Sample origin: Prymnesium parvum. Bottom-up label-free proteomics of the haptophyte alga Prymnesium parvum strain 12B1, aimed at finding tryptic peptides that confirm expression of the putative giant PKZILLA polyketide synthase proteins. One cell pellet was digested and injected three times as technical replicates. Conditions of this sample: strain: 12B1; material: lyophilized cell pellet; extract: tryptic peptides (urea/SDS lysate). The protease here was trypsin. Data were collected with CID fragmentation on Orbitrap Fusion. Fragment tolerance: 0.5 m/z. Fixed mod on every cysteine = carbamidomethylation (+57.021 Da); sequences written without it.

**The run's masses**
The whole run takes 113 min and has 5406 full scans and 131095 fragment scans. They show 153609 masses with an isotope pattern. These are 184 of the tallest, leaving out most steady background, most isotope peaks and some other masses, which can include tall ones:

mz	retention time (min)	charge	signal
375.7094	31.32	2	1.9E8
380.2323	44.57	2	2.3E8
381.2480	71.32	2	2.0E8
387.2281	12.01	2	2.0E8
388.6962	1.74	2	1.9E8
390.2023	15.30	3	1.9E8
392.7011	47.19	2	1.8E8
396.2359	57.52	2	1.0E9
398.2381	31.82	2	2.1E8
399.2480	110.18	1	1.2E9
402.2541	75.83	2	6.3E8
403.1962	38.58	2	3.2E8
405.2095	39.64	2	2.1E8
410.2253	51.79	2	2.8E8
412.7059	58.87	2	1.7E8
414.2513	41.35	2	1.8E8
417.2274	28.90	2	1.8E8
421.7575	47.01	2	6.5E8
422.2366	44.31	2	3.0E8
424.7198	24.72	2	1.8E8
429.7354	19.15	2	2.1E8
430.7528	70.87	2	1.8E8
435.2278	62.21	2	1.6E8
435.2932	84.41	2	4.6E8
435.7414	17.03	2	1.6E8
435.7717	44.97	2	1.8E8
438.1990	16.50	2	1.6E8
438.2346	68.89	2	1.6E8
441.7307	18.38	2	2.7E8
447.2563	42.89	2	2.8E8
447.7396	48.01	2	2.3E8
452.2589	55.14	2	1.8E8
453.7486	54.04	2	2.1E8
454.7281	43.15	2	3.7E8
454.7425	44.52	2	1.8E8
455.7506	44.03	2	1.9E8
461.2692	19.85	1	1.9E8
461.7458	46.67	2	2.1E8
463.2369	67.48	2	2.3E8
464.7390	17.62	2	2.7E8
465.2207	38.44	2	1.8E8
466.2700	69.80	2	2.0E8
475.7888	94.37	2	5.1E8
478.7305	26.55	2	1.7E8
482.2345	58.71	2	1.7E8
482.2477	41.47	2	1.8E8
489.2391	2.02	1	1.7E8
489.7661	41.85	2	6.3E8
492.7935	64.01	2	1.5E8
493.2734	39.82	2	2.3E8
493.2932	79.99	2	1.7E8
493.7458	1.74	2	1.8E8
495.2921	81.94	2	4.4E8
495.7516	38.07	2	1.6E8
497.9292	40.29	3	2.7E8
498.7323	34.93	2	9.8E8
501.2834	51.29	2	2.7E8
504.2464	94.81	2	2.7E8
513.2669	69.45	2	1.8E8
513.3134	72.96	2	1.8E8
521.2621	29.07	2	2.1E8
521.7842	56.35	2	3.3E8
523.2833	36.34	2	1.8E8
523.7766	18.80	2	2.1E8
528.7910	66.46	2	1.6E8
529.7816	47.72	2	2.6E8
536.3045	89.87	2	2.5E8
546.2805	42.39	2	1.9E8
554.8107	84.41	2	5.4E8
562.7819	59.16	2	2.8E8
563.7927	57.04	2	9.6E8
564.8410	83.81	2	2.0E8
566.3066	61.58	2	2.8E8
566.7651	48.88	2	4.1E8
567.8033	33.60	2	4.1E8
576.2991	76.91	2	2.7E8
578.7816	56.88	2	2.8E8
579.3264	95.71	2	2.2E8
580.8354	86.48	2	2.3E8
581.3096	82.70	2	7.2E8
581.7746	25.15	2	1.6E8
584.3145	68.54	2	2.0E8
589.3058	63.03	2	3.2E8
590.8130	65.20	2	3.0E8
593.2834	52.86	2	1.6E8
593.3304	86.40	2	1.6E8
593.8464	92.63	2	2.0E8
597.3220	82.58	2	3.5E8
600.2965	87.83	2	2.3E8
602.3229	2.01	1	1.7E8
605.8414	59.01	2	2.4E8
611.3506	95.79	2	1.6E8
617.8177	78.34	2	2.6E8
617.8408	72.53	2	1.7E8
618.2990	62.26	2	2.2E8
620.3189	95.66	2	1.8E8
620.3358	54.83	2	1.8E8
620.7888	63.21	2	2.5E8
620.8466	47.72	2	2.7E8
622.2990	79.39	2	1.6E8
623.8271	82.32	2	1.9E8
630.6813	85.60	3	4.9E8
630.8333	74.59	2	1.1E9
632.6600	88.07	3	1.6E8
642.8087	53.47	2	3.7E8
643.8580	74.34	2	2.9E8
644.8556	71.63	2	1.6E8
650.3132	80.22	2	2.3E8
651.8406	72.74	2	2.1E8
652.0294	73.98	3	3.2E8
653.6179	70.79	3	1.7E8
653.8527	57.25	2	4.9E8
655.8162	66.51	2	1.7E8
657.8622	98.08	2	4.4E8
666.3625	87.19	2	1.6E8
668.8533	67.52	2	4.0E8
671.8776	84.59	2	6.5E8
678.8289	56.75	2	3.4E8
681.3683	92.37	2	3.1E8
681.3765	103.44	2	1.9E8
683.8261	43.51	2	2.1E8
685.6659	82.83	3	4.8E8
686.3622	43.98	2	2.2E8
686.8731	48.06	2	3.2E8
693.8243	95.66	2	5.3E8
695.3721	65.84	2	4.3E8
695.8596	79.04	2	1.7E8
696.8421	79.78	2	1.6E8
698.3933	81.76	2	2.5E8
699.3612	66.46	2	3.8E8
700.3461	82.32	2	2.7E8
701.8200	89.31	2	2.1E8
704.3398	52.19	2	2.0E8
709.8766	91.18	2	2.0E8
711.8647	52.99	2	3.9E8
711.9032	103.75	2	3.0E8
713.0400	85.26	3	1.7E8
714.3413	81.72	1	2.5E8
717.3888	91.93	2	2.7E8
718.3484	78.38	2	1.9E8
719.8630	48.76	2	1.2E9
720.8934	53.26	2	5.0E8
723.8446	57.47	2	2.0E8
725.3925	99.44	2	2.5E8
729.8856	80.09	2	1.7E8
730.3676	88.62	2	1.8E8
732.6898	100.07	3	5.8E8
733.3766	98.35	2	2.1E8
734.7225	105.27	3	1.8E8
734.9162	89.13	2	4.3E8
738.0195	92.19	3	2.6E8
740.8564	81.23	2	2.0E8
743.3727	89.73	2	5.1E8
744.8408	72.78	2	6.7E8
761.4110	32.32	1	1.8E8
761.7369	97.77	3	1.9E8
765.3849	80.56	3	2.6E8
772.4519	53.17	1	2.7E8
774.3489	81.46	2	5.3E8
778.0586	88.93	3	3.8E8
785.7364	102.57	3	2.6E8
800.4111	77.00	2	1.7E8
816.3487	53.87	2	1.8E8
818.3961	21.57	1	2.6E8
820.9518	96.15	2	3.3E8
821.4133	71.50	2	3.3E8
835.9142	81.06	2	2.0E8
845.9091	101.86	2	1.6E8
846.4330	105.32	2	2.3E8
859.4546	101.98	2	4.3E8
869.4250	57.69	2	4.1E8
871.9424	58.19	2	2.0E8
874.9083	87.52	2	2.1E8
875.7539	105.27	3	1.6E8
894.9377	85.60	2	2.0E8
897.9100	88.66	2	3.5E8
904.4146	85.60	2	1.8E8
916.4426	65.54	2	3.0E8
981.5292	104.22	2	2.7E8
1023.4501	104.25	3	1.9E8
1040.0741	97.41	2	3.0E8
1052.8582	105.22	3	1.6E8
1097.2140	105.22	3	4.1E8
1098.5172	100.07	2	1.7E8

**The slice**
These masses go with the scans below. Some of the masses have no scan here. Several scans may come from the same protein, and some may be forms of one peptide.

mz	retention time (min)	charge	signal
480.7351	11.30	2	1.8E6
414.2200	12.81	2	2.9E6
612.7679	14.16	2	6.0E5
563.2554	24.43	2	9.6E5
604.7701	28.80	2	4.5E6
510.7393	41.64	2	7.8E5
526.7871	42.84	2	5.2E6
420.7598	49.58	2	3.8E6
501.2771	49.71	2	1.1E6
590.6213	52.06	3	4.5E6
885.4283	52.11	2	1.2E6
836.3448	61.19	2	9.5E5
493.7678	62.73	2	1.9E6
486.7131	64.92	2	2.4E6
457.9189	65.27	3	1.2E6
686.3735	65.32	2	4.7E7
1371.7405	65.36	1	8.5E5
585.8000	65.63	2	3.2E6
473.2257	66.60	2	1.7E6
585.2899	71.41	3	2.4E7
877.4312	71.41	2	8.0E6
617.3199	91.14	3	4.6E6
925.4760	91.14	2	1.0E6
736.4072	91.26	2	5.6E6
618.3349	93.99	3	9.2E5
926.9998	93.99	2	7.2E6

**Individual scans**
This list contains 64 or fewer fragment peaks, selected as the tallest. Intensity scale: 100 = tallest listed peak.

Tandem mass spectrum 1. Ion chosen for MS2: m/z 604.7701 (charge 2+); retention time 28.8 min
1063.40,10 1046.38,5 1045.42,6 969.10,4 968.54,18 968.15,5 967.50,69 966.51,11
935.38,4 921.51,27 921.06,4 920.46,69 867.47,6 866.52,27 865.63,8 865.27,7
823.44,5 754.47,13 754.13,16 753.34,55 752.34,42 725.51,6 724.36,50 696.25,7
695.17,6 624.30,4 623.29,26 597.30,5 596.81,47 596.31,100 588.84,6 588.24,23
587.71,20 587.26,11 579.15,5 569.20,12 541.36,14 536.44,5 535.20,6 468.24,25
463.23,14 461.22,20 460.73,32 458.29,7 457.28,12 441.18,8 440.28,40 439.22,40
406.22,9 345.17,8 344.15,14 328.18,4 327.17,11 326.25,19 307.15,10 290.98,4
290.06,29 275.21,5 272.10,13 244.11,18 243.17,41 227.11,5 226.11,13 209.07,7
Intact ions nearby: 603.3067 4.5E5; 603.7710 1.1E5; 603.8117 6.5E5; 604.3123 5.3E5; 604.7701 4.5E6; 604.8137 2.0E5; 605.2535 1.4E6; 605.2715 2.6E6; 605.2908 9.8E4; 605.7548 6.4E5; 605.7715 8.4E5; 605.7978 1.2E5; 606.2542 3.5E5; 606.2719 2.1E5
Interpreted peaks:
752.34	y6
243.17	b2
439.22	b4-H2O
326.25	b3-H2O
344.15	b3
226.11	b2-NH3
457.28	b4
966.51	y8
406.22	y3
865.27	y7
535.20	y4
695.17	y5
1045.42	b9-NH3
275.21	y2
Best match: NQTIGCEMQK
Assignment confidence: firm
Runners-up: none in contention
Protein: Proteasome subunit beta (AB1Y20_004727, A0AB34IX47)

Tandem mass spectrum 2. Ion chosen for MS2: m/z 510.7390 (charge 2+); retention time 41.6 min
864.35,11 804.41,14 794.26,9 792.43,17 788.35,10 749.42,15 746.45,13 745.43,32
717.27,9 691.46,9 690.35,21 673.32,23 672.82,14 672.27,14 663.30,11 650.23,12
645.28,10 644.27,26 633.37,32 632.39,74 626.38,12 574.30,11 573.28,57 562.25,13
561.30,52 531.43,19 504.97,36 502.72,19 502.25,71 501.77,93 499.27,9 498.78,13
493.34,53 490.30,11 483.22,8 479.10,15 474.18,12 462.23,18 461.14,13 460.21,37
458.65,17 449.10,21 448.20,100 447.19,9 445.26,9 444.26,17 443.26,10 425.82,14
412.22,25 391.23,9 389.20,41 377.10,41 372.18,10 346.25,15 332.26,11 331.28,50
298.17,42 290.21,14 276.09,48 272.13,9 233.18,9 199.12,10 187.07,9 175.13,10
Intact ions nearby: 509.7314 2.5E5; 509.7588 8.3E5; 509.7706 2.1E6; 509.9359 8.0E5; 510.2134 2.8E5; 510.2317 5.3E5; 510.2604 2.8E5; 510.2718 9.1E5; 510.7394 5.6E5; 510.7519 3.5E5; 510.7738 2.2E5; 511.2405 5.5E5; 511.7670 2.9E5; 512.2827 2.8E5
Interpreted peaks:
448.20	y4
501.77	precursor-H2O++
632.39	y6
573.28	b5
561.30	y5
276.09	b2
389.20	b3
377.10	y3
460.21	b4
633.37	y6 isotope
745.43	y7
644.27	b6
449.10	y4 isotope
290.21	y2
562.25	y5 isotope
746.45	y7 isotope
461.14	b4 isotope
626.38	b6-H2O
574.30	b5 isotope
175.13	y1
645.28	b6 isotope
272.13	y2-H2O or y5-H2O++
Best match: DCIAIASDR
Assignment confidence: firm
Runners-up: none in contention
Protein: Proteasome subunit beta (AB1Y20_004727, A0AB34IX47)

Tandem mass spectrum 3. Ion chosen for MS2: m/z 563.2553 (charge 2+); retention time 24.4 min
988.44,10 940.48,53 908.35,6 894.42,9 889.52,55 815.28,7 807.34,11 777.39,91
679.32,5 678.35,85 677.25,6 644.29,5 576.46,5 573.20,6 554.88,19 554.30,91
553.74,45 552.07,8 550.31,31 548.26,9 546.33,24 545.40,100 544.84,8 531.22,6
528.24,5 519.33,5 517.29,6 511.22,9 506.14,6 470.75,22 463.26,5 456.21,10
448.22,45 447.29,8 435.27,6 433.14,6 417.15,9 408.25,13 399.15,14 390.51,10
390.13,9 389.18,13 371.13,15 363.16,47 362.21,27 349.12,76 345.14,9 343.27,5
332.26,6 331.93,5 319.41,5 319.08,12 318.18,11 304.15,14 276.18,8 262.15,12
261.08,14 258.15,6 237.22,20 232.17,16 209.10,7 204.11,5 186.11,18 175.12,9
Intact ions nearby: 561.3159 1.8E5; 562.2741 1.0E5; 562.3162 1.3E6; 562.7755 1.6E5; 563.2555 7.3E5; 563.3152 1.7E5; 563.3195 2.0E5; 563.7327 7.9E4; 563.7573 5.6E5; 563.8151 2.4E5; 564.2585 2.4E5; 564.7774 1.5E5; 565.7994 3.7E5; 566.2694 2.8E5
Interpreted peaks:
554.30	precursor-H2O++
777.39	y7
678.35	y6
349.12	b3
940.48	y8
448.22	b4
550.31	y5
470.75	y8++
186.11	b2
232.17	y2
389.18	y7++
319.08	y3
807.34	b7
894.42	b8
548.26	a5
175.12	y1
332.26	b3-NH3
679.32	y6 isotope
Best match: NAYVQCASGR
Assignment confidence: firm
Runners-up: none in contention
Protein: COX assembly mitochondrial protein (AB1Y20_015795, A0AB34K1G6)

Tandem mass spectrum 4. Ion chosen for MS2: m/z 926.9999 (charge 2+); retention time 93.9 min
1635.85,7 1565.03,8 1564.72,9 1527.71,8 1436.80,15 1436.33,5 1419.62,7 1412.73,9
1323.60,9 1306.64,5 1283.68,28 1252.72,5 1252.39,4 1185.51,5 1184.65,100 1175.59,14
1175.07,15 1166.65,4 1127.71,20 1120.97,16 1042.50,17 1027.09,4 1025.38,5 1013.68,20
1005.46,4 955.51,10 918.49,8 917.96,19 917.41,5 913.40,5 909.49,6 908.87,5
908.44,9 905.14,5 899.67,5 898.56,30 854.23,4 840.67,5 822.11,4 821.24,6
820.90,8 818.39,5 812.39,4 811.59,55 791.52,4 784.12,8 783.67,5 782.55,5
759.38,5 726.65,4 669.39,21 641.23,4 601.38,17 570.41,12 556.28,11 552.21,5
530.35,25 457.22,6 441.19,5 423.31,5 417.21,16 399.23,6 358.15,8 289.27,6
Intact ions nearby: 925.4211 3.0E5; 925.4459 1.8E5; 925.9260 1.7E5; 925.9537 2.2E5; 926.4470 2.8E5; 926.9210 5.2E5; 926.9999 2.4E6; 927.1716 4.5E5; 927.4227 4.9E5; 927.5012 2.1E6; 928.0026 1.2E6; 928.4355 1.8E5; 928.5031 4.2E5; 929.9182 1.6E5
Interpreted peaks:
1184.65	y12
811.59	y8
898.56	y9
1283.68	y13
530.35	y5
669.39	b6
1127.71	y11
1013.68	y10
917.96	precursor-H2O++
601.38	y6
1042.50	b10
417.21	y4
1436.80	b14
570.41	b5
955.51	b9
1412.73	y14
1323.60	b13
1564.72	b15
820.90	y16++
1527.71	y15
1635.85	b16
289.27	y3
399.23	y4-H2O
1306.64	b13-NH3
1252.72	b12
552.21	b5-H2O
423.31	b4-H2O
899.67	y9 isotope
1185.51	y12 isotope
1166.65	y12-H2O
Best match: LVLDEVGNDSPLALQAAK
Assignment confidence: firm
Runners-up: none in contention
Protein: Coatomer subunit epsilon (AB1Y20_017962, A0AB34JQQ5)

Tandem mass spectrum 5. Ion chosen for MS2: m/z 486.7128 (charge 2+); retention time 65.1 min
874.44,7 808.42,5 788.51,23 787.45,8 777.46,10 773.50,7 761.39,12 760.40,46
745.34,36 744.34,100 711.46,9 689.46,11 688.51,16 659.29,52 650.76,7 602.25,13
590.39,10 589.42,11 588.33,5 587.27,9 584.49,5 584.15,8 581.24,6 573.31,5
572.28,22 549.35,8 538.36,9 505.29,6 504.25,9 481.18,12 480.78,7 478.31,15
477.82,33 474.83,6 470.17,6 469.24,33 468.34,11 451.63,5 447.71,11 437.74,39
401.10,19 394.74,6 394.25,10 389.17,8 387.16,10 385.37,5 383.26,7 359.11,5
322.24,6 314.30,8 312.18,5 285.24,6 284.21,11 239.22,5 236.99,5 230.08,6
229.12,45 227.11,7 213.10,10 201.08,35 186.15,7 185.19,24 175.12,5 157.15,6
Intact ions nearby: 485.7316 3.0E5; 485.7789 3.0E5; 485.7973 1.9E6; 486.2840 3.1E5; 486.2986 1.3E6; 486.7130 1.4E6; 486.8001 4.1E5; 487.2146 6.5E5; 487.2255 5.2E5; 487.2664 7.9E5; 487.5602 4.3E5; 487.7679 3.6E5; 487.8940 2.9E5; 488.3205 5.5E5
Interpreted peaks:
744.34	y5
229.12	b2
745.34	y5 isotope
201.08	a2
469.24	y3
477.82	precursor-H2O++
504.25	b4
389.17	b3
584.15	y4
470.17	y3 isotope
157.15	y1-H2O
322.24	y2
175.12	y1
Best match: VECDFFR
Assignment confidence: firm
Runners-up: none in contention
Protein: Coatomer subunit epsilon (AB1Y20_017962, A0AB34JQQ5)

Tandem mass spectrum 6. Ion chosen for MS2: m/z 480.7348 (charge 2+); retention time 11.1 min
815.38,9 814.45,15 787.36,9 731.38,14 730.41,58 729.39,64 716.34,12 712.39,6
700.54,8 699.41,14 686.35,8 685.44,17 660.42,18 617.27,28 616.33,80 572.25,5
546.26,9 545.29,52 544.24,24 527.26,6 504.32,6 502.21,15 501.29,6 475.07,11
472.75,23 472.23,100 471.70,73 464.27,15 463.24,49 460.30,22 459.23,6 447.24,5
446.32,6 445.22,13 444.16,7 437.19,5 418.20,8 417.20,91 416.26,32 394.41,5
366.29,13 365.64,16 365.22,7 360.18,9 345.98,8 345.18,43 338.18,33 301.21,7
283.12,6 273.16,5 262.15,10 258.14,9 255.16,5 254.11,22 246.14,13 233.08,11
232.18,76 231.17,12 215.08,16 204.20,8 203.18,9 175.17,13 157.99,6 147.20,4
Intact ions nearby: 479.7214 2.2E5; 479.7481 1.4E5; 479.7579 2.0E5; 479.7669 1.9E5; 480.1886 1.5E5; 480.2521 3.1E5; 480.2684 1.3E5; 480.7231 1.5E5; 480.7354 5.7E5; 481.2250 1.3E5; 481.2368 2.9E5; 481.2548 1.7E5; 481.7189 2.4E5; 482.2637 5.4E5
Interpreted peaks:
472.23	precursor-H2O++
417.20	y4
616.33	y6
232.18	y2
729.39	y7
545.29	y5
345.18	b3
416.26	b4
617.27	y6 isotope
544.24	b5
215.08	y2-NH3 or b2-NH3
175.17	y1
445.22	y8++
546.26	y5 isotope
360.18	y3
418.20	y4 isotope
365.22	y7++
273.16	y5++
Best match: ACIAQGQGR
Assignment confidence: firm
Runners-up: none in contention
Protein: Coatomer subunit epsilon (AB1Y20_017962, A0AB34JQQ5)

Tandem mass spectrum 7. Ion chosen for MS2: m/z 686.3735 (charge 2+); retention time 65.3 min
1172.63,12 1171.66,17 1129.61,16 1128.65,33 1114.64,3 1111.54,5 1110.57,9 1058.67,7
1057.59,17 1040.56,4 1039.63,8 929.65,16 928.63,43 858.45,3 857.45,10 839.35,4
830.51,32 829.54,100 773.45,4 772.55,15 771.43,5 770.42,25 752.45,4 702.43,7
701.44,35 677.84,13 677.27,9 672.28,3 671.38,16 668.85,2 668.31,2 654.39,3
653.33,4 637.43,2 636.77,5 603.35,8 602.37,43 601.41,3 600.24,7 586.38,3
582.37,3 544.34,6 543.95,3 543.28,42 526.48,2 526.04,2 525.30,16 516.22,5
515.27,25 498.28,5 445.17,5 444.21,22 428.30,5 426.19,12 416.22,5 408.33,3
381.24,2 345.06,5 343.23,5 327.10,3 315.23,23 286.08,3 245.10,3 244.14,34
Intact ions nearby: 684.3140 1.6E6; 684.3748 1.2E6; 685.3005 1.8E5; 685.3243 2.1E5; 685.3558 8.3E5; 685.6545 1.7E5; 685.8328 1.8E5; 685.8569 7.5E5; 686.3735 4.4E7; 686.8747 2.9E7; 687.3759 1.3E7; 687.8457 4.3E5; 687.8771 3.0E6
Interpreted peaks:
829.54	y9
602.37	y6
928.63	y10
543.28	b6
701.44	y7
244.14	y2
1128.65	b13
830.51	y9 isotope
770.42	b9
515.27	y5 or a6
315.23	y3 or b4
444.21	b5
1057.59	y11 or b12
1171.66	y13
1129.61	b13 isotope
671.38	b8
929.65	y10 isotope
525.30	b6-H2O
772.55	y8
426.19	b5-H2O
1172.63	y13 isotope
857.45	b10
677.27	precursor-H2O++
1110.57	b13-H2O
1039.63	y11-H2O or b12-H2O
603.35	y6 isotope
600.24	b7
702.43	y7 isotope
771.43	b9 isotope
428.30	y4
416.22	a5
1111.54	b13-H2O isotope
445.17	b5 isotope
498.28	y5-NH3
752.45	b9-H2O
773.45	y8 isotope
839.35	b10-H2O
653.33	b8-H2O
586.38	y13++
582.37	b7-H2O
601.41	b7 isotope
672.28	b8 isotope
858.45	b10 isotope
1114.64	y12
Best match: VTGGEVGAVSSLAPK
Assignment confidence: firm
Runners-up: none in contention
Protein: 60S ribosomal protein L12 (AB1Y20_010517, A0AB34IRQ7)

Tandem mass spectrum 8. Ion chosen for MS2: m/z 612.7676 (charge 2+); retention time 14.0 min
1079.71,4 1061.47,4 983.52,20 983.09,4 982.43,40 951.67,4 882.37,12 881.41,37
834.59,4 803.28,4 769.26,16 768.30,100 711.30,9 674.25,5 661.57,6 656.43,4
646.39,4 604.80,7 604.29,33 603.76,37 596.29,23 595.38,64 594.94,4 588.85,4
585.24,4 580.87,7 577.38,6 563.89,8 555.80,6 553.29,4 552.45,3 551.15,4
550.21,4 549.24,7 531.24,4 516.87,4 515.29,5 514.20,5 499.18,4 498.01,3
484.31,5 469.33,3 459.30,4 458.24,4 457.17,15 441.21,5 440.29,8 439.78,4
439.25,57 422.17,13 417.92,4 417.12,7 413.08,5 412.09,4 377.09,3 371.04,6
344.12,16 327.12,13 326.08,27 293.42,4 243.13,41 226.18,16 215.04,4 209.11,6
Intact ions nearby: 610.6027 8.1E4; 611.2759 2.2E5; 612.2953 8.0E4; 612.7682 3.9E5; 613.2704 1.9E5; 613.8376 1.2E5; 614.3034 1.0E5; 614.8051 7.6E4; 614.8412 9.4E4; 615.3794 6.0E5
Against scan 1, this peptide measures about 16.00 Da heavier. The peaks in common include scan 1's b2, b3 and b4. Moved by the same mass: scan 1's y3 to 422.17, y4 to 551.15, y5 to 711.30, y6 to 768.30, y7 to 881.41.
Interpreted peaks:
768.30	y6
439.25	b4-H2O
243.13	b2
982.43	y8
881.41	y7
603.76	precursor-H2O++
326.08	b3-H2O
226.18	b2-NH3
769.26	y6 isotope
344.12	b3
457.17	b4
422.17	y3
882.37	y7 isotope
711.30	y5
555.80	y9++
514.20	b5
674.25	b6
551.15	y4
1061.47	b9-NH3
215.04	a2
803.28	b7
458.24	b4 isotope
Best match: NQTIGCEM(ox)QK
Assignment confidence: firm
Runners-up: none in contention
Protein: Proteasome subunit beta (AB1Y20_004727, A0AB34IX47)

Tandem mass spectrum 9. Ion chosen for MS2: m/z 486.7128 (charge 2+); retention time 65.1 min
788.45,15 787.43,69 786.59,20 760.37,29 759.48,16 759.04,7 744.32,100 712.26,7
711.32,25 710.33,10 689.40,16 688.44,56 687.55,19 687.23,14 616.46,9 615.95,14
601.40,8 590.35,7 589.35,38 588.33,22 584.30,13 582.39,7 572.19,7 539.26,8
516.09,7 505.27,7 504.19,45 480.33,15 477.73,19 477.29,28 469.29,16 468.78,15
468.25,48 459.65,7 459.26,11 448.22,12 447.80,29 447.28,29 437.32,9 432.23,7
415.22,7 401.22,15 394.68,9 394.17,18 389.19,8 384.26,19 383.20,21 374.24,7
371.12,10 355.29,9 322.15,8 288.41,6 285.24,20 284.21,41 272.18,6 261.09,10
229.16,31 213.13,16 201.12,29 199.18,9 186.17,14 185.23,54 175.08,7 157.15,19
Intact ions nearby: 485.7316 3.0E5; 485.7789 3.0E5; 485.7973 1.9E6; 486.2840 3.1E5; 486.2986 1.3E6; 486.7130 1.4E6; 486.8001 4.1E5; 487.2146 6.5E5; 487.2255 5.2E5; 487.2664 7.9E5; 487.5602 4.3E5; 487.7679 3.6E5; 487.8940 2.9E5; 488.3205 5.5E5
Same precursor as scan 5 and at about the same time. Recurring here: scan 5's b2, b3, b4, y1, y2, y4 and y5.
Interpreted peaks:
744.32	y5
504.19	b4
229.16	b2
201.12	a2
477.73	precursor-H2O++
157.15	y1-H2O
584.30	y4
371.12	b3-H2O
437.32	y6++
322.15	y2
389.19	b3
505.27	b4 isotope
175.08	y1
Best match: VECDFFR
Assignment confidence: firm
Runners-up: none in contention
Protein: Coatomer subunit epsilon (AB1Y20_017962, A0AB34JQQ5)

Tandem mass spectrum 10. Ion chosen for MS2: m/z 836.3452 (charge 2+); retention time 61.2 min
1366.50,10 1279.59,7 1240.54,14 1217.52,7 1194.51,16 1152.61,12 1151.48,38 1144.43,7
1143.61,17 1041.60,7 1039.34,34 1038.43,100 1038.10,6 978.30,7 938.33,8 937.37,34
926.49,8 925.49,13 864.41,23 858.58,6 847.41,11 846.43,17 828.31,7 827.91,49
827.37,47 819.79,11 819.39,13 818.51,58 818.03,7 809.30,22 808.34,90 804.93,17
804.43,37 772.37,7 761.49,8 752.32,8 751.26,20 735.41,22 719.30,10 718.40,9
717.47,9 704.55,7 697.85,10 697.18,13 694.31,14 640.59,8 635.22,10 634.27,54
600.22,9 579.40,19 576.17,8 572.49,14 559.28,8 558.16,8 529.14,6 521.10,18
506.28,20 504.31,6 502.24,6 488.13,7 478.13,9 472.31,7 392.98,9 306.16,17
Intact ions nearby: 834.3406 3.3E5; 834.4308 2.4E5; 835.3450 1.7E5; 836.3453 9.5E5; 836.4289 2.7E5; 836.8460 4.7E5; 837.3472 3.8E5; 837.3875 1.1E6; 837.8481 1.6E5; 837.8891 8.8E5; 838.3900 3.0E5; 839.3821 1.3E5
Interpreted peaks:
1038.43	y10
808.34	y8
634.27	b5
827.37	precursor-H2O++
1151.48	y11
1039.34	y10 isotope
937.37	y9
864.41	b7
735.41	b6
809.30	y8 isotope
751.26	y7
579.40	y5
521.10	b4
306.16	y2
846.43	b7-H2O
1194.51	b11
694.31	y6
1152.61	y11 isotope
847.41	b7-H2O isotope
635.22	b5 isotope
1366.50	b13
718.40	b6-NH3
717.47	b6-H2O
478.13	y4
938.33	y9 isotope
640.59	y12++
576.17	y11++
752.32	y7 isotope
978.30	b9
1279.59	y12
504.31	b4-NH3
Best match: DYNQLTEGGDTGDMR
Assignment confidence: firm
Runners-up: none in contention
Protein: PH domain-containing protein (AB1Y20_004826, A0AB34IZV7)

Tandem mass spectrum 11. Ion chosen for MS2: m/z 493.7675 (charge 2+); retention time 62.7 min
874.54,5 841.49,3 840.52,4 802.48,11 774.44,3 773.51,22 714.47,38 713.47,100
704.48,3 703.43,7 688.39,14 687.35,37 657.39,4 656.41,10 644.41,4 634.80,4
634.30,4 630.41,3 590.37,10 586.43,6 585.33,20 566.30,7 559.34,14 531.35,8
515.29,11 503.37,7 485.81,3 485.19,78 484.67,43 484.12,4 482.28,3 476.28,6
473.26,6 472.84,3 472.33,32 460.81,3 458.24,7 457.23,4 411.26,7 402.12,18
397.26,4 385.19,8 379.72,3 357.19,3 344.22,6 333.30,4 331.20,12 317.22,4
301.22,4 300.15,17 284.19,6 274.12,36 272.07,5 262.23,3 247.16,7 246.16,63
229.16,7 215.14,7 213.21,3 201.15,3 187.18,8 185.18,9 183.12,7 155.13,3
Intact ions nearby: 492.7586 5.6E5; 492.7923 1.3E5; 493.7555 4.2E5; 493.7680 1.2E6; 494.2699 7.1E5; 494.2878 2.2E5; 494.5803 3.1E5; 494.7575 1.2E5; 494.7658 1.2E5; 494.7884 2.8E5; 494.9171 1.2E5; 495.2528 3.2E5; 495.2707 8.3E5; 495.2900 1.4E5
Interpreted peaks:
713.47	y7
485.19	precursor-H2O++
246.16	a2
714.47	y7 isotope
274.12	b2
472.33	y4
585.33	y5
402.12	b4
331.20	b3
515.29	b5
656.41	y6
586.43	y5 isotope
840.52	b8
657.39	y6 isotope
262.23	y2
Best match: CLGALPIDK
Assignment confidence: good
Runners-up: none in contention
Protein: PH domain-containing protein (AB1Y20_004826, A0AB34IZV7)

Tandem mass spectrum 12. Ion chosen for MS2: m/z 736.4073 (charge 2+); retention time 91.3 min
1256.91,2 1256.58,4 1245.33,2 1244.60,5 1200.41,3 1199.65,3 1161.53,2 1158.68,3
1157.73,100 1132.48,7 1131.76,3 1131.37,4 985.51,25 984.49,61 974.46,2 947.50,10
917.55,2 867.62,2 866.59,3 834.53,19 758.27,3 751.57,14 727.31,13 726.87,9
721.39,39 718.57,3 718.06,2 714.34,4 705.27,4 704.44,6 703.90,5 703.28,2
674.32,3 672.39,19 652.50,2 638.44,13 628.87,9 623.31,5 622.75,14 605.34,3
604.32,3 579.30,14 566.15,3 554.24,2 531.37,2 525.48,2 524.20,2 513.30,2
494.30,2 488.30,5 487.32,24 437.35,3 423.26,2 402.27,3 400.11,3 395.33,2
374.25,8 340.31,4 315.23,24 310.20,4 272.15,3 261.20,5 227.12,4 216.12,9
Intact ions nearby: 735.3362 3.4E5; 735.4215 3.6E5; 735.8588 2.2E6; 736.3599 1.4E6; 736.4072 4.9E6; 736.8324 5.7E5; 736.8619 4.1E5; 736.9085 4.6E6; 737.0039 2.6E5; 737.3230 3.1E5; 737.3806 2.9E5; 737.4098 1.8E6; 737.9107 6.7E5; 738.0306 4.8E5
Interpreted peaks:
1157.73	y10
721.39	y6
315.23	b3
834.53	y7
751.57	b7
579.30	y10++
638.44	b6
727.31	precursor-H2O++
947.50	y8
628.87	y11++
216.12	b2
704.44	y6-NH3
261.20	y2
1158.68	y10 isotope
1256.91	y11
525.48	b5
917.55	b9-H2O
395.33	b4-NH3
Best match: SQVPIIIPSEFNK
Assignment confidence: firm
Runners-up: none in contention
Protein: PH domain-containing protein (AB1Y20_004826, A0AB34IZV7)

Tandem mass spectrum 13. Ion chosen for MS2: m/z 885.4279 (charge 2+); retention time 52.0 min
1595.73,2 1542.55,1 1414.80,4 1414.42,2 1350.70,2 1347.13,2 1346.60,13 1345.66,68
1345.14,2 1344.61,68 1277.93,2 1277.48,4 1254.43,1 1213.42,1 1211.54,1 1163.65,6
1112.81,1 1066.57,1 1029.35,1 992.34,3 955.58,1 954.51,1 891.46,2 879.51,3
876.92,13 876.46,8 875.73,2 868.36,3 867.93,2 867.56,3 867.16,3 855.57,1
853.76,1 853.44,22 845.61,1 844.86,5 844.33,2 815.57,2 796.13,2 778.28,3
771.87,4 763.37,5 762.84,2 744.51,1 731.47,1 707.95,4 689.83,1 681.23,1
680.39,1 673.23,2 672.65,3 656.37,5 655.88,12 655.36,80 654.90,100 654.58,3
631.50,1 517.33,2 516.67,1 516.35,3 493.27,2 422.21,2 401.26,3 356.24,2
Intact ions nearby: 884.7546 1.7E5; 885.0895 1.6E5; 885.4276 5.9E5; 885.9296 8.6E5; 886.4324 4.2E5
Interpreted peaks:
876.46	precursor-H2O++
1163.65	y10
707.95	y12++
1277.48	y11
1414.80	y12
771.87	y13++
401.26	y3
879.51	y7
516.35	y4
1595.73	b14
762.84	y13-H2O++
356.24	b3
Best match: NIQHNGNITM(ox)DDIIR
Assignment confidence: good
Runners-up: none in contention
Protein: 60S ribosomal protein L12 (AB1Y20_010517, A0AB34IRQ7)

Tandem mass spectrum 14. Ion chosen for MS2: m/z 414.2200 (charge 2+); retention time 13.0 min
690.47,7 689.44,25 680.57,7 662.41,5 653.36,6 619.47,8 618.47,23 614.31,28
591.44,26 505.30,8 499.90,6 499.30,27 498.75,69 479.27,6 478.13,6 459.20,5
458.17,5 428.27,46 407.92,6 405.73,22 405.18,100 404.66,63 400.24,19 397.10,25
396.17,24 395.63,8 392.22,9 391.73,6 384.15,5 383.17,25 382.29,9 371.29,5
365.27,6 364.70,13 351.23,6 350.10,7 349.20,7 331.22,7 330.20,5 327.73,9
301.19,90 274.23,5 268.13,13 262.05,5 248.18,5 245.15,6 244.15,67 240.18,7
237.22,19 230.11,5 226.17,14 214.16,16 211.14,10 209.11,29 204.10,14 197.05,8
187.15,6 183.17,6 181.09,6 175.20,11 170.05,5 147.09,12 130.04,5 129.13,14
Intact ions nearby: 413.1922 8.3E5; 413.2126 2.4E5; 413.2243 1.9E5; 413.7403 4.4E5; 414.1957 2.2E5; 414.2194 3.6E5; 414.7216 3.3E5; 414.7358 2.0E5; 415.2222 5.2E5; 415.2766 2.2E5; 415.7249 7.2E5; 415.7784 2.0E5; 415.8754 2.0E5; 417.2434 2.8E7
Interpreted peaks:
405.18	precursor-H2O++
428.27	y4
614.31	y6
383.17	b4-NH3
400.24	b4
214.16	b2
364.70	y7++
175.20	y1
382.29	b4-H2O
197.05	b2-NH3
331.22	y3
653.36	b7
384.15	b4-NH3 isotope
Best match: VNGEPVGR
Assignment confidence: firm
Runners-up: none in contention
Protein: PH domain-containing protein (AB1Y20_004826, A0AB34IZV7)

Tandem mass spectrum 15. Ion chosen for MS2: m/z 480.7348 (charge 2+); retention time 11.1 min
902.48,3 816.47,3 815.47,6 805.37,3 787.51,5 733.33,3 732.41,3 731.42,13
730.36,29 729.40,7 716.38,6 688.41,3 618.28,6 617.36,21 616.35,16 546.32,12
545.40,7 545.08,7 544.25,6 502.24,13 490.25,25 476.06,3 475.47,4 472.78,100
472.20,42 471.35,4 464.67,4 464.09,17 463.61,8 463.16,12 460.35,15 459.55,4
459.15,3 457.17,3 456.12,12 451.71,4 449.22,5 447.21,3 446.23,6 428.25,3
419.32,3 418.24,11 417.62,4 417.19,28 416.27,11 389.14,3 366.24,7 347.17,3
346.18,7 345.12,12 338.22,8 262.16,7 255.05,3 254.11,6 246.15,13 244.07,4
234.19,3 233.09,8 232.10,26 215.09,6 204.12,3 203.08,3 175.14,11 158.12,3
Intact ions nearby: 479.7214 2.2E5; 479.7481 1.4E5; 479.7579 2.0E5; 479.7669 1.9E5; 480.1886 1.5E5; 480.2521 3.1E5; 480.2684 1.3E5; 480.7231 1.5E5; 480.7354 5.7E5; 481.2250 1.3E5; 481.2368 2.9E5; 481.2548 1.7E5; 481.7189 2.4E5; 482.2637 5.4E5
The same precursor as scan 6 and at about the same time. Recurring here: scan 6's b3, b4, b5, y1, y4, y5 and y6.
Interpreted peaks:
417.19	y4
232.10	b2 or y2
616.35	y6
345.12	b3
416.27	b4
175.14	y1
545.40	y5
544.25	b5
158.12	y1-NH3
Best match: ACIAQGQGR
Assignment confidence: firm
Runners-up: none in contention
Protein: Coatomer subunit epsilon (AB1Y20_017962, A0AB34JQQ5)

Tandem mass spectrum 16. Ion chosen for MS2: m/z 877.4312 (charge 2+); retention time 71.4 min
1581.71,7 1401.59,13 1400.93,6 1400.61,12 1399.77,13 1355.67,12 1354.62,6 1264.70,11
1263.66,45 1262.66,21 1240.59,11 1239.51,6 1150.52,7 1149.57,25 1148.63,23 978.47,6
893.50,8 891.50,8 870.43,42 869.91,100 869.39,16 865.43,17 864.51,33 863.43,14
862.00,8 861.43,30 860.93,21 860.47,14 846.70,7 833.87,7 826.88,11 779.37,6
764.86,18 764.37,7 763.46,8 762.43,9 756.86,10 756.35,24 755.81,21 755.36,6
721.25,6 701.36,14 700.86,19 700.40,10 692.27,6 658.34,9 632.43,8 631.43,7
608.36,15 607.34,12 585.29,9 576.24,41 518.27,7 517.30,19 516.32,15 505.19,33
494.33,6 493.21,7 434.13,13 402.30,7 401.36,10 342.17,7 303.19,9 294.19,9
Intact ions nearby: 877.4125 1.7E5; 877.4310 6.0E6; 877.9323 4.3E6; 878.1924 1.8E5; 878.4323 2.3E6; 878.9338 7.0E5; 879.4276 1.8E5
Compared with scan 13, the neutral mass is about 15.99 Da lighter. The peaks in common include that scan's y3 and y4. Shifted by that mass: scan 13's y7 to 863.43.
Interpreted peaks:
516.32	y4
863.43	y7
607.34	b5
401.36	y3
762.43	y6
891.50	b8
631.43	y5
493.21	b4
Best match: NIQHNGNITMDDIIR
Assignment confidence: good
Runners-up: none in contention
Protein: 60S ribosomal protein L12 (AB1Y20_010517, A0AB34IRQ7)

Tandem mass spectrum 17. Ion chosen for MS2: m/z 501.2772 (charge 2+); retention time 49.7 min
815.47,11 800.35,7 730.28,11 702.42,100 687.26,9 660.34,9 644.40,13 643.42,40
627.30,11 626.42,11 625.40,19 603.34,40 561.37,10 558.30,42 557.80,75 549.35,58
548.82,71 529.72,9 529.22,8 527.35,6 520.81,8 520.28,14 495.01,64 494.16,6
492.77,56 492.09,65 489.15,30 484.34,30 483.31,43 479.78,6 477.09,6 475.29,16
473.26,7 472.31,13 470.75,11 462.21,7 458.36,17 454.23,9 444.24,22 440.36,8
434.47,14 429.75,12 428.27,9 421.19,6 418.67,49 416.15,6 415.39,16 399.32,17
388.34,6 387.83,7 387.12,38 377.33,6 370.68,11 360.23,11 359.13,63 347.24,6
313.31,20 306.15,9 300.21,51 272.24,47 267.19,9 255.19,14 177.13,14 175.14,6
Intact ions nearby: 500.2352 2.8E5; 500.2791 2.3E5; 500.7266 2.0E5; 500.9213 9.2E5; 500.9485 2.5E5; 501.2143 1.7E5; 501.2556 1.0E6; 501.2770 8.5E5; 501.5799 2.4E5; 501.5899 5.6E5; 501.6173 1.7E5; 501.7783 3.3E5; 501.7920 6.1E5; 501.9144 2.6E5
Interpreted peaks:
702.42	y6
492.09	precursor-H2O++
300.21	b2
272.24	a2
603.34	y5
399.32	b3
475.29	y4
815.47	y7
347.24	y3
527.35	b4
175.14	y1
Best match: WLVQQTAR
Assignment confidence: firm
Runners-up: none in contention
Protein: PH domain-containing protein (AB1Y20_004826, A0AB34IZV7)

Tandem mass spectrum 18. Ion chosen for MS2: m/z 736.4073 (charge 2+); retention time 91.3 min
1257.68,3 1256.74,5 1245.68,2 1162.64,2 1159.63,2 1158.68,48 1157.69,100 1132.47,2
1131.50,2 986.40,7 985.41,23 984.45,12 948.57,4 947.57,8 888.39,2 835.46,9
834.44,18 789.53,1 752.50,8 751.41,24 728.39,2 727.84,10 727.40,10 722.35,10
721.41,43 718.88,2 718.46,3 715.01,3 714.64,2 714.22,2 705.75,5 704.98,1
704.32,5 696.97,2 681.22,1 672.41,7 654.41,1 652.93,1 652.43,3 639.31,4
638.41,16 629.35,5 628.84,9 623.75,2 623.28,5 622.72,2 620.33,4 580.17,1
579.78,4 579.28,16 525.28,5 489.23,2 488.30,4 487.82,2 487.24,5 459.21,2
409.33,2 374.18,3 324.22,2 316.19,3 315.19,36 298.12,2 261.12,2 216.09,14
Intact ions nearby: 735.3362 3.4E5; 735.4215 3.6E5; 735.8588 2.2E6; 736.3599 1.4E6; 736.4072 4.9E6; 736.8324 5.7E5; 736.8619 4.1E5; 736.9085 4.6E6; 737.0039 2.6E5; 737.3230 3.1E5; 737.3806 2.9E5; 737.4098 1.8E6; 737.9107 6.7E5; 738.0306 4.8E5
Same precursor as scan 12 and at about the same time. Recurring here: scan 12's y2, y6, y7, y8, y10, y10++, y11 and y11++.
Interpreted peaks:
1157.69	y10
1158.68	y10 isotope
721.41	y6
315.19	b3
751.41	b7
834.44	y7
579.28	y10++
638.41	b6
216.09	b2
722.35	y6 isotope
727.40	precursor-H2O++
628.84	y11++
835.46	y7 isotope
752.50	b7 isotope
947.57	y8
525.28	b5
1256.74	y11
704.32	y6-NH3
639.31	b6 isotope
948.57	y8 isotope
1257.68	y11 isotope
261.12	y2
298.12	b3-NH3
Best match: SQVPIIIPSEFNK
Assignment confidence: firm
Runners-up: none in contention
Protein: PH domain-containing protein (AB1Y20_004826, A0AB34IZV7)

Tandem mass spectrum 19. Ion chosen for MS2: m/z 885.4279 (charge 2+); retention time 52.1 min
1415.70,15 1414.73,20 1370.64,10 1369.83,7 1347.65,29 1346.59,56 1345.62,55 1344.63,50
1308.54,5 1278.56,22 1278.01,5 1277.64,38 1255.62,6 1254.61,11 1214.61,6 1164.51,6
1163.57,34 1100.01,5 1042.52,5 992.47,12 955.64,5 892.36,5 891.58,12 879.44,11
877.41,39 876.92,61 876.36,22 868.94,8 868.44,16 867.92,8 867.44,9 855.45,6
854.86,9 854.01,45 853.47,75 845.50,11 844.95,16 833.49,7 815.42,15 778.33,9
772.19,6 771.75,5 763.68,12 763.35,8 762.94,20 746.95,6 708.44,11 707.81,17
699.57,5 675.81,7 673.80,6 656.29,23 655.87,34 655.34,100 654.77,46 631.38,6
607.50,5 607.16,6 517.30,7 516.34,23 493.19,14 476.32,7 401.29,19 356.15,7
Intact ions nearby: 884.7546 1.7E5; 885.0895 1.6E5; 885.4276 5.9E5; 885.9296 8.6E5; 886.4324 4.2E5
Same precursor as scan 13 and at about the same time. Shared peaks include that scan's b3, y3, y4, y7, y10, y11, y12 and y12++.
Interpreted peaks:
876.92	precursor-H2O++
877.41	precursor-NH3++
1277.64	y11
1163.57	y10
516.34	y4
762.94	y13-H2O++
1414.73	y12
401.29	y3
707.81	y12++
1415.70	y12 isotope
493.19	b4
891.58	b8
992.47	b9 or y8
879.44	y7
1254.61	b11
778.33	b7 or y6
356.15	b3
476.32	b4-NH3
517.30	y4 isotope
1164.51	y10 isotope
1255.62	b11 isotope
631.38	y5
607.50	b5
Best match: NIQHNGNITM(ox)DDIIR
Assignment confidence: firm
Runners-up: none in contention
Protein: 60S ribosomal protein L12 (AB1Y20_010517, A0AB34IRQ7)

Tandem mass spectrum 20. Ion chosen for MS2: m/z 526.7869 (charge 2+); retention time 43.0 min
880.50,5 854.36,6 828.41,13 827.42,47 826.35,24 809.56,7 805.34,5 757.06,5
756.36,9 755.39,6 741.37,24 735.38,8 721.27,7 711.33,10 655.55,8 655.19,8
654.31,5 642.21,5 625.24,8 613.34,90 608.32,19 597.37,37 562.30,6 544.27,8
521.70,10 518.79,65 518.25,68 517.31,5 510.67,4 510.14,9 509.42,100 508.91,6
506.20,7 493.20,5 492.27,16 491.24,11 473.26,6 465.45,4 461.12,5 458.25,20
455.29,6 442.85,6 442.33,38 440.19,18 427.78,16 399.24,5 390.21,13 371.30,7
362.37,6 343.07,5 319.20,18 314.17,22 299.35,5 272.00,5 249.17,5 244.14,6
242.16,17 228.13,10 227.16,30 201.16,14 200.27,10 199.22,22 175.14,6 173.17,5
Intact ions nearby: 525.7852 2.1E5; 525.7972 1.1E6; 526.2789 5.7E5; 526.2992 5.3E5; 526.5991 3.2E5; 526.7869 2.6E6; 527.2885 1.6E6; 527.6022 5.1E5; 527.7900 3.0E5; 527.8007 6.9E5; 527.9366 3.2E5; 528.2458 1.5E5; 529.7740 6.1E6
Interpreted peaks:
518.25	precursor-H2O++
227.16	b2
826.35	y8
199.22	a2
319.20	y3
390.21	y4
491.24	y5
544.27	b5-H2O
371.30	a4
244.14	y2-H2O
175.14	y1
562.30	b5
473.26	y5-H2O
755.39	y7
399.24	b4
654.31	y6
Best match: LLATYTAGSR
Assignment confidence: firm
Runners-up: none in contention
Protein: Coatomer subunit epsilon (AB1Y20_017962, A0AB34JQQ5)

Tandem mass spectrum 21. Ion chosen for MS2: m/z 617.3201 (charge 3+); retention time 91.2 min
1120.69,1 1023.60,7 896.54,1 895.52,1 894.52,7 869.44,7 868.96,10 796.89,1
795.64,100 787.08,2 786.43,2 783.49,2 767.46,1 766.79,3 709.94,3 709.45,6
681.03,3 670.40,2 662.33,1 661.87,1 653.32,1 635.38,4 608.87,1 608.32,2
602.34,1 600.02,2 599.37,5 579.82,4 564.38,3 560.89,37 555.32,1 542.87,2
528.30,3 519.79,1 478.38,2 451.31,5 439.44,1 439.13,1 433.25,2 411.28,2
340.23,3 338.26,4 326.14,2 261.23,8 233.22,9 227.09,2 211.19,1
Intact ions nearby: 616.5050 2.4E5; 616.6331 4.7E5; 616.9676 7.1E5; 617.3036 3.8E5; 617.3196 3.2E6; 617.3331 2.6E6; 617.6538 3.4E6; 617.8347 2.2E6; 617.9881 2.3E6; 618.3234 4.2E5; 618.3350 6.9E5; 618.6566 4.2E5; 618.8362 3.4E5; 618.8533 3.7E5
Interpreted peaks:
795.64	y15++
868.96	y16++
233.22	a2
261.23	b2
709.45	y13++
599.37	y11++
635.38	b6-H2O
579.82	y16+++
528.30	y5
681.03	y12++
542.87	y10++
433.25	b4
Best match: IFGDGYLESALRPAANR
Assignment confidence: firm
Runners-up: none in contention
Protein: PH domain-containing protein (AB1Y20_004826, A0AB34IZV7)

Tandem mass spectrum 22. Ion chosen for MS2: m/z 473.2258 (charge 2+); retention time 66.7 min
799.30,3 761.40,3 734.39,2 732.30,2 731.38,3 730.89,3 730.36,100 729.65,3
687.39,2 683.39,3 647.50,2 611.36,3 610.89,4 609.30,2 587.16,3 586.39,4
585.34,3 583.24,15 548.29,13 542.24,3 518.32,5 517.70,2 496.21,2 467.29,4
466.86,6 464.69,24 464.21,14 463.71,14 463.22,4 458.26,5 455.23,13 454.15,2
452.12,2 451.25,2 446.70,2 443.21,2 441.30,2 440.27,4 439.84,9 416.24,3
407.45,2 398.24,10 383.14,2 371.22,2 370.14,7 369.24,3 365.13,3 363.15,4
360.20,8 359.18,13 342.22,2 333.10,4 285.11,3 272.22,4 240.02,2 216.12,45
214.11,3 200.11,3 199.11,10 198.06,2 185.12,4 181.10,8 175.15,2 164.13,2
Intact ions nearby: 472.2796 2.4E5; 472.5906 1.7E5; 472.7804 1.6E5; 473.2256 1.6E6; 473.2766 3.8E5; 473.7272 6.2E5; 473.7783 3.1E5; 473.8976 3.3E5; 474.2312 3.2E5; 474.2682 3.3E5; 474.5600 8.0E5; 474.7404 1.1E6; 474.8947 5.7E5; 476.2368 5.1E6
Interpreted peaks:
730.36	y6
216.12	b2
583.24	y5
464.21	precursor-H2O++
199.11	b2-NH3
363.15	b3
365.13	y3
799.30	b7
198.06	b2-H2O
496.21	y4
Best match: SQFSMFAK
Assignment confidence: firm
Runners-up: none in contention
Protein: PH domain-containing protein (AB1Y20_004826, A0AB34IZV7)

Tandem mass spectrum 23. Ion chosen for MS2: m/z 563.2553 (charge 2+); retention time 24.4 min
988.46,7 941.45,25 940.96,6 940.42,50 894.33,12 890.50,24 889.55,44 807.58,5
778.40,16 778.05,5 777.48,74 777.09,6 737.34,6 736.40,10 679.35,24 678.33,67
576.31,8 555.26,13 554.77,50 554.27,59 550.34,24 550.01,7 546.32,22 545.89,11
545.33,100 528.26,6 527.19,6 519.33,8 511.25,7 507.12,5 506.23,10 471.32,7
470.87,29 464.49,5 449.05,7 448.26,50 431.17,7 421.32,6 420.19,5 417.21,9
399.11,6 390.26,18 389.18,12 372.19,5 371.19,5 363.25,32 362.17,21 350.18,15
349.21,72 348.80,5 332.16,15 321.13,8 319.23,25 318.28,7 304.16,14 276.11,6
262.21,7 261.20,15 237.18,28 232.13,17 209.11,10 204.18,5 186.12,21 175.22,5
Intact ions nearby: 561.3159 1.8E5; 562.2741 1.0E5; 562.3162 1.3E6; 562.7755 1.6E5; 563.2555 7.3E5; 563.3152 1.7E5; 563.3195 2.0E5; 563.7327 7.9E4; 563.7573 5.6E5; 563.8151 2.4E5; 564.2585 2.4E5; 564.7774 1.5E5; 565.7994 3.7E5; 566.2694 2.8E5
Same precursor as scan 3 and at about the same time. Recurring here: scan 3's y2, y3, y5, y6, y7, y7++, y8 and y8++.
Interpreted peaks:
777.48	y7
349.21	b3
678.33	y6
554.27	precursor-H2O++
448.26	b4
940.42	y8
470.87	y8++
319.23	y3
679.35	y6 isotope
550.34	y5
186.12	b2
390.26	y4
232.13	y2
350.18	b3 isotope
332.16	b3-NH3
389.18	y7++
894.33	b8
506.23	y9++
736.40	b6
576.31	b5
321.13	a3
431.17	b4-NH3
737.34	b6 isotope
372.19	y4-H2O
175.22	y1
420.19	a4
Best match: NAYVQCASGR
Assignment confidence: firm
Runners-up: none in contention
Protein: COX assembly mitochondrial protein (AB1Y20_015795, A0AB34K1G6)

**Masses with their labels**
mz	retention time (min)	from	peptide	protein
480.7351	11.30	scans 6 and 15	ACIAQGQGR	Coatomer subunit epsilon (A0AB34JQQ5)
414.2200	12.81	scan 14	VNGEPVGR	PH domain-containing protein (A0AB34IZV7)
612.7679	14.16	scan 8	NQTIGCEM(ox)QK	Proteasome subunit beta (A0AB34IX47)
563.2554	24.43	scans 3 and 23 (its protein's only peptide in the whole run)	NAYVQCASGR	COX assembly mitochondrial protein (A0AB34K1G6) (rests on one peptide)
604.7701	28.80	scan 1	NQTIGCEMQK	Proteasome subunit beta (A0AB34IX47)
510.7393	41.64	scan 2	DCIAIASDR	Proteasome subunit beta (A0AB34IX47)
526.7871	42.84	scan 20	LLATYTAGSR	Coatomer subunit epsilon (A0AB34JQQ5)
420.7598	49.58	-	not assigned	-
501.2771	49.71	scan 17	WLVQQTAR	PH domain-containing protein (A0AB34IZV7)
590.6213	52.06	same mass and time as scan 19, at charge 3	NIQHNGNITM(ox)DDIIR	60S ribosomal protein L12 (A0AB34IRQ7)
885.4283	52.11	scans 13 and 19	NIQHNGNITM(ox)DDIIR	60S ribosomal protein L12 (A0AB34IRQ7)
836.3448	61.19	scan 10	DYNQLTEGGDTGDMR	PH domain-containing protein (A0AB34IZV7)
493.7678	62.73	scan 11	CLGALPIDK	PH domain-containing protein (A0AB34IZV7)
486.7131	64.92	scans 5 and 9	VECDFFR	Coatomer subunit epsilon (A0AB34JQQ5)
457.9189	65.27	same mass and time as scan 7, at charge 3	VTGGEVGAVSSLAPK	60S ribosomal protein L12 (A0AB34IRQ7)
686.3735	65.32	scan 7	VTGGEVGAVSSLAPK	60S ribosomal protein L12 (A0AB34IRQ7)
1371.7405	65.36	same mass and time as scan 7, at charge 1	VTGGEVGAVSSLAPK	60S ribosomal protein L12 (A0AB34IRQ7)
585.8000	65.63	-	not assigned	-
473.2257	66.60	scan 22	SQFSMFAK	PH domain-containing protein (A0AB34IZV7)
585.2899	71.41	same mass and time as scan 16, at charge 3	NIQHNGNITMDDIIR	60S ribosomal protein L12 (A0AB34IRQ7)
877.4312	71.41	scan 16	NIQHNGNITMDDIIR	60S ribosomal protein L12 (A0AB34IRQ7)
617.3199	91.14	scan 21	IFGDGYLESALRPAANR	PH domain-containing protein (A0AB34IZV7)
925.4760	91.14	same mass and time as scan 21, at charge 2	IFGDGYLESALRPAANR	PH domain-containing protein (A0AB34IZV7)
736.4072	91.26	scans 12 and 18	SQVPIIIPSEFNK	PH domain-containing protein (A0AB34IZV7)
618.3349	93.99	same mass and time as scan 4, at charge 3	LVLDEVGNDSPLALQAAK	Coatomer subunit epsilon (A0AB34JQQ5)
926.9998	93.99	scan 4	LVLDEVGNDSPLALQAAK	Coatomer subunit epsilon (A0AB34JQQ5)

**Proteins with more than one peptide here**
- Scans 1, 2 and 8: 2 peptides of Proteasome subunit beta (AB1Y20_004727, A0AB34IX47). These scans cover residues 15-23 and 29-38 of its 200 residues.
- Scans 4, 5, 6, 9, 15 and 20: 4 peptides of Coatomer subunit epsilon (AB1Y20_017962, A0AB34JQQ5). These scans cover residues 34-40 and 43-79 of its 298 residues.
- Scans 7, 13, 16 and 19: 2 peptides of 60S ribosomal protein L12 (AB1Y20_010517, A0AB34IRQ7). These scans cover residues 17-31 and 97-111 of its 166 residues.
- Scans 10, 11, 12, 14, 17, 18, 21 and 22: 7 peptides of PH domain-containing protein (AB1Y20_004826, A0AB34IZV7). These scans cover residues 158-166, 222-234, 254-270, 294-301, 478-485, 868-875 and 1009-1023 of its 1123 residues.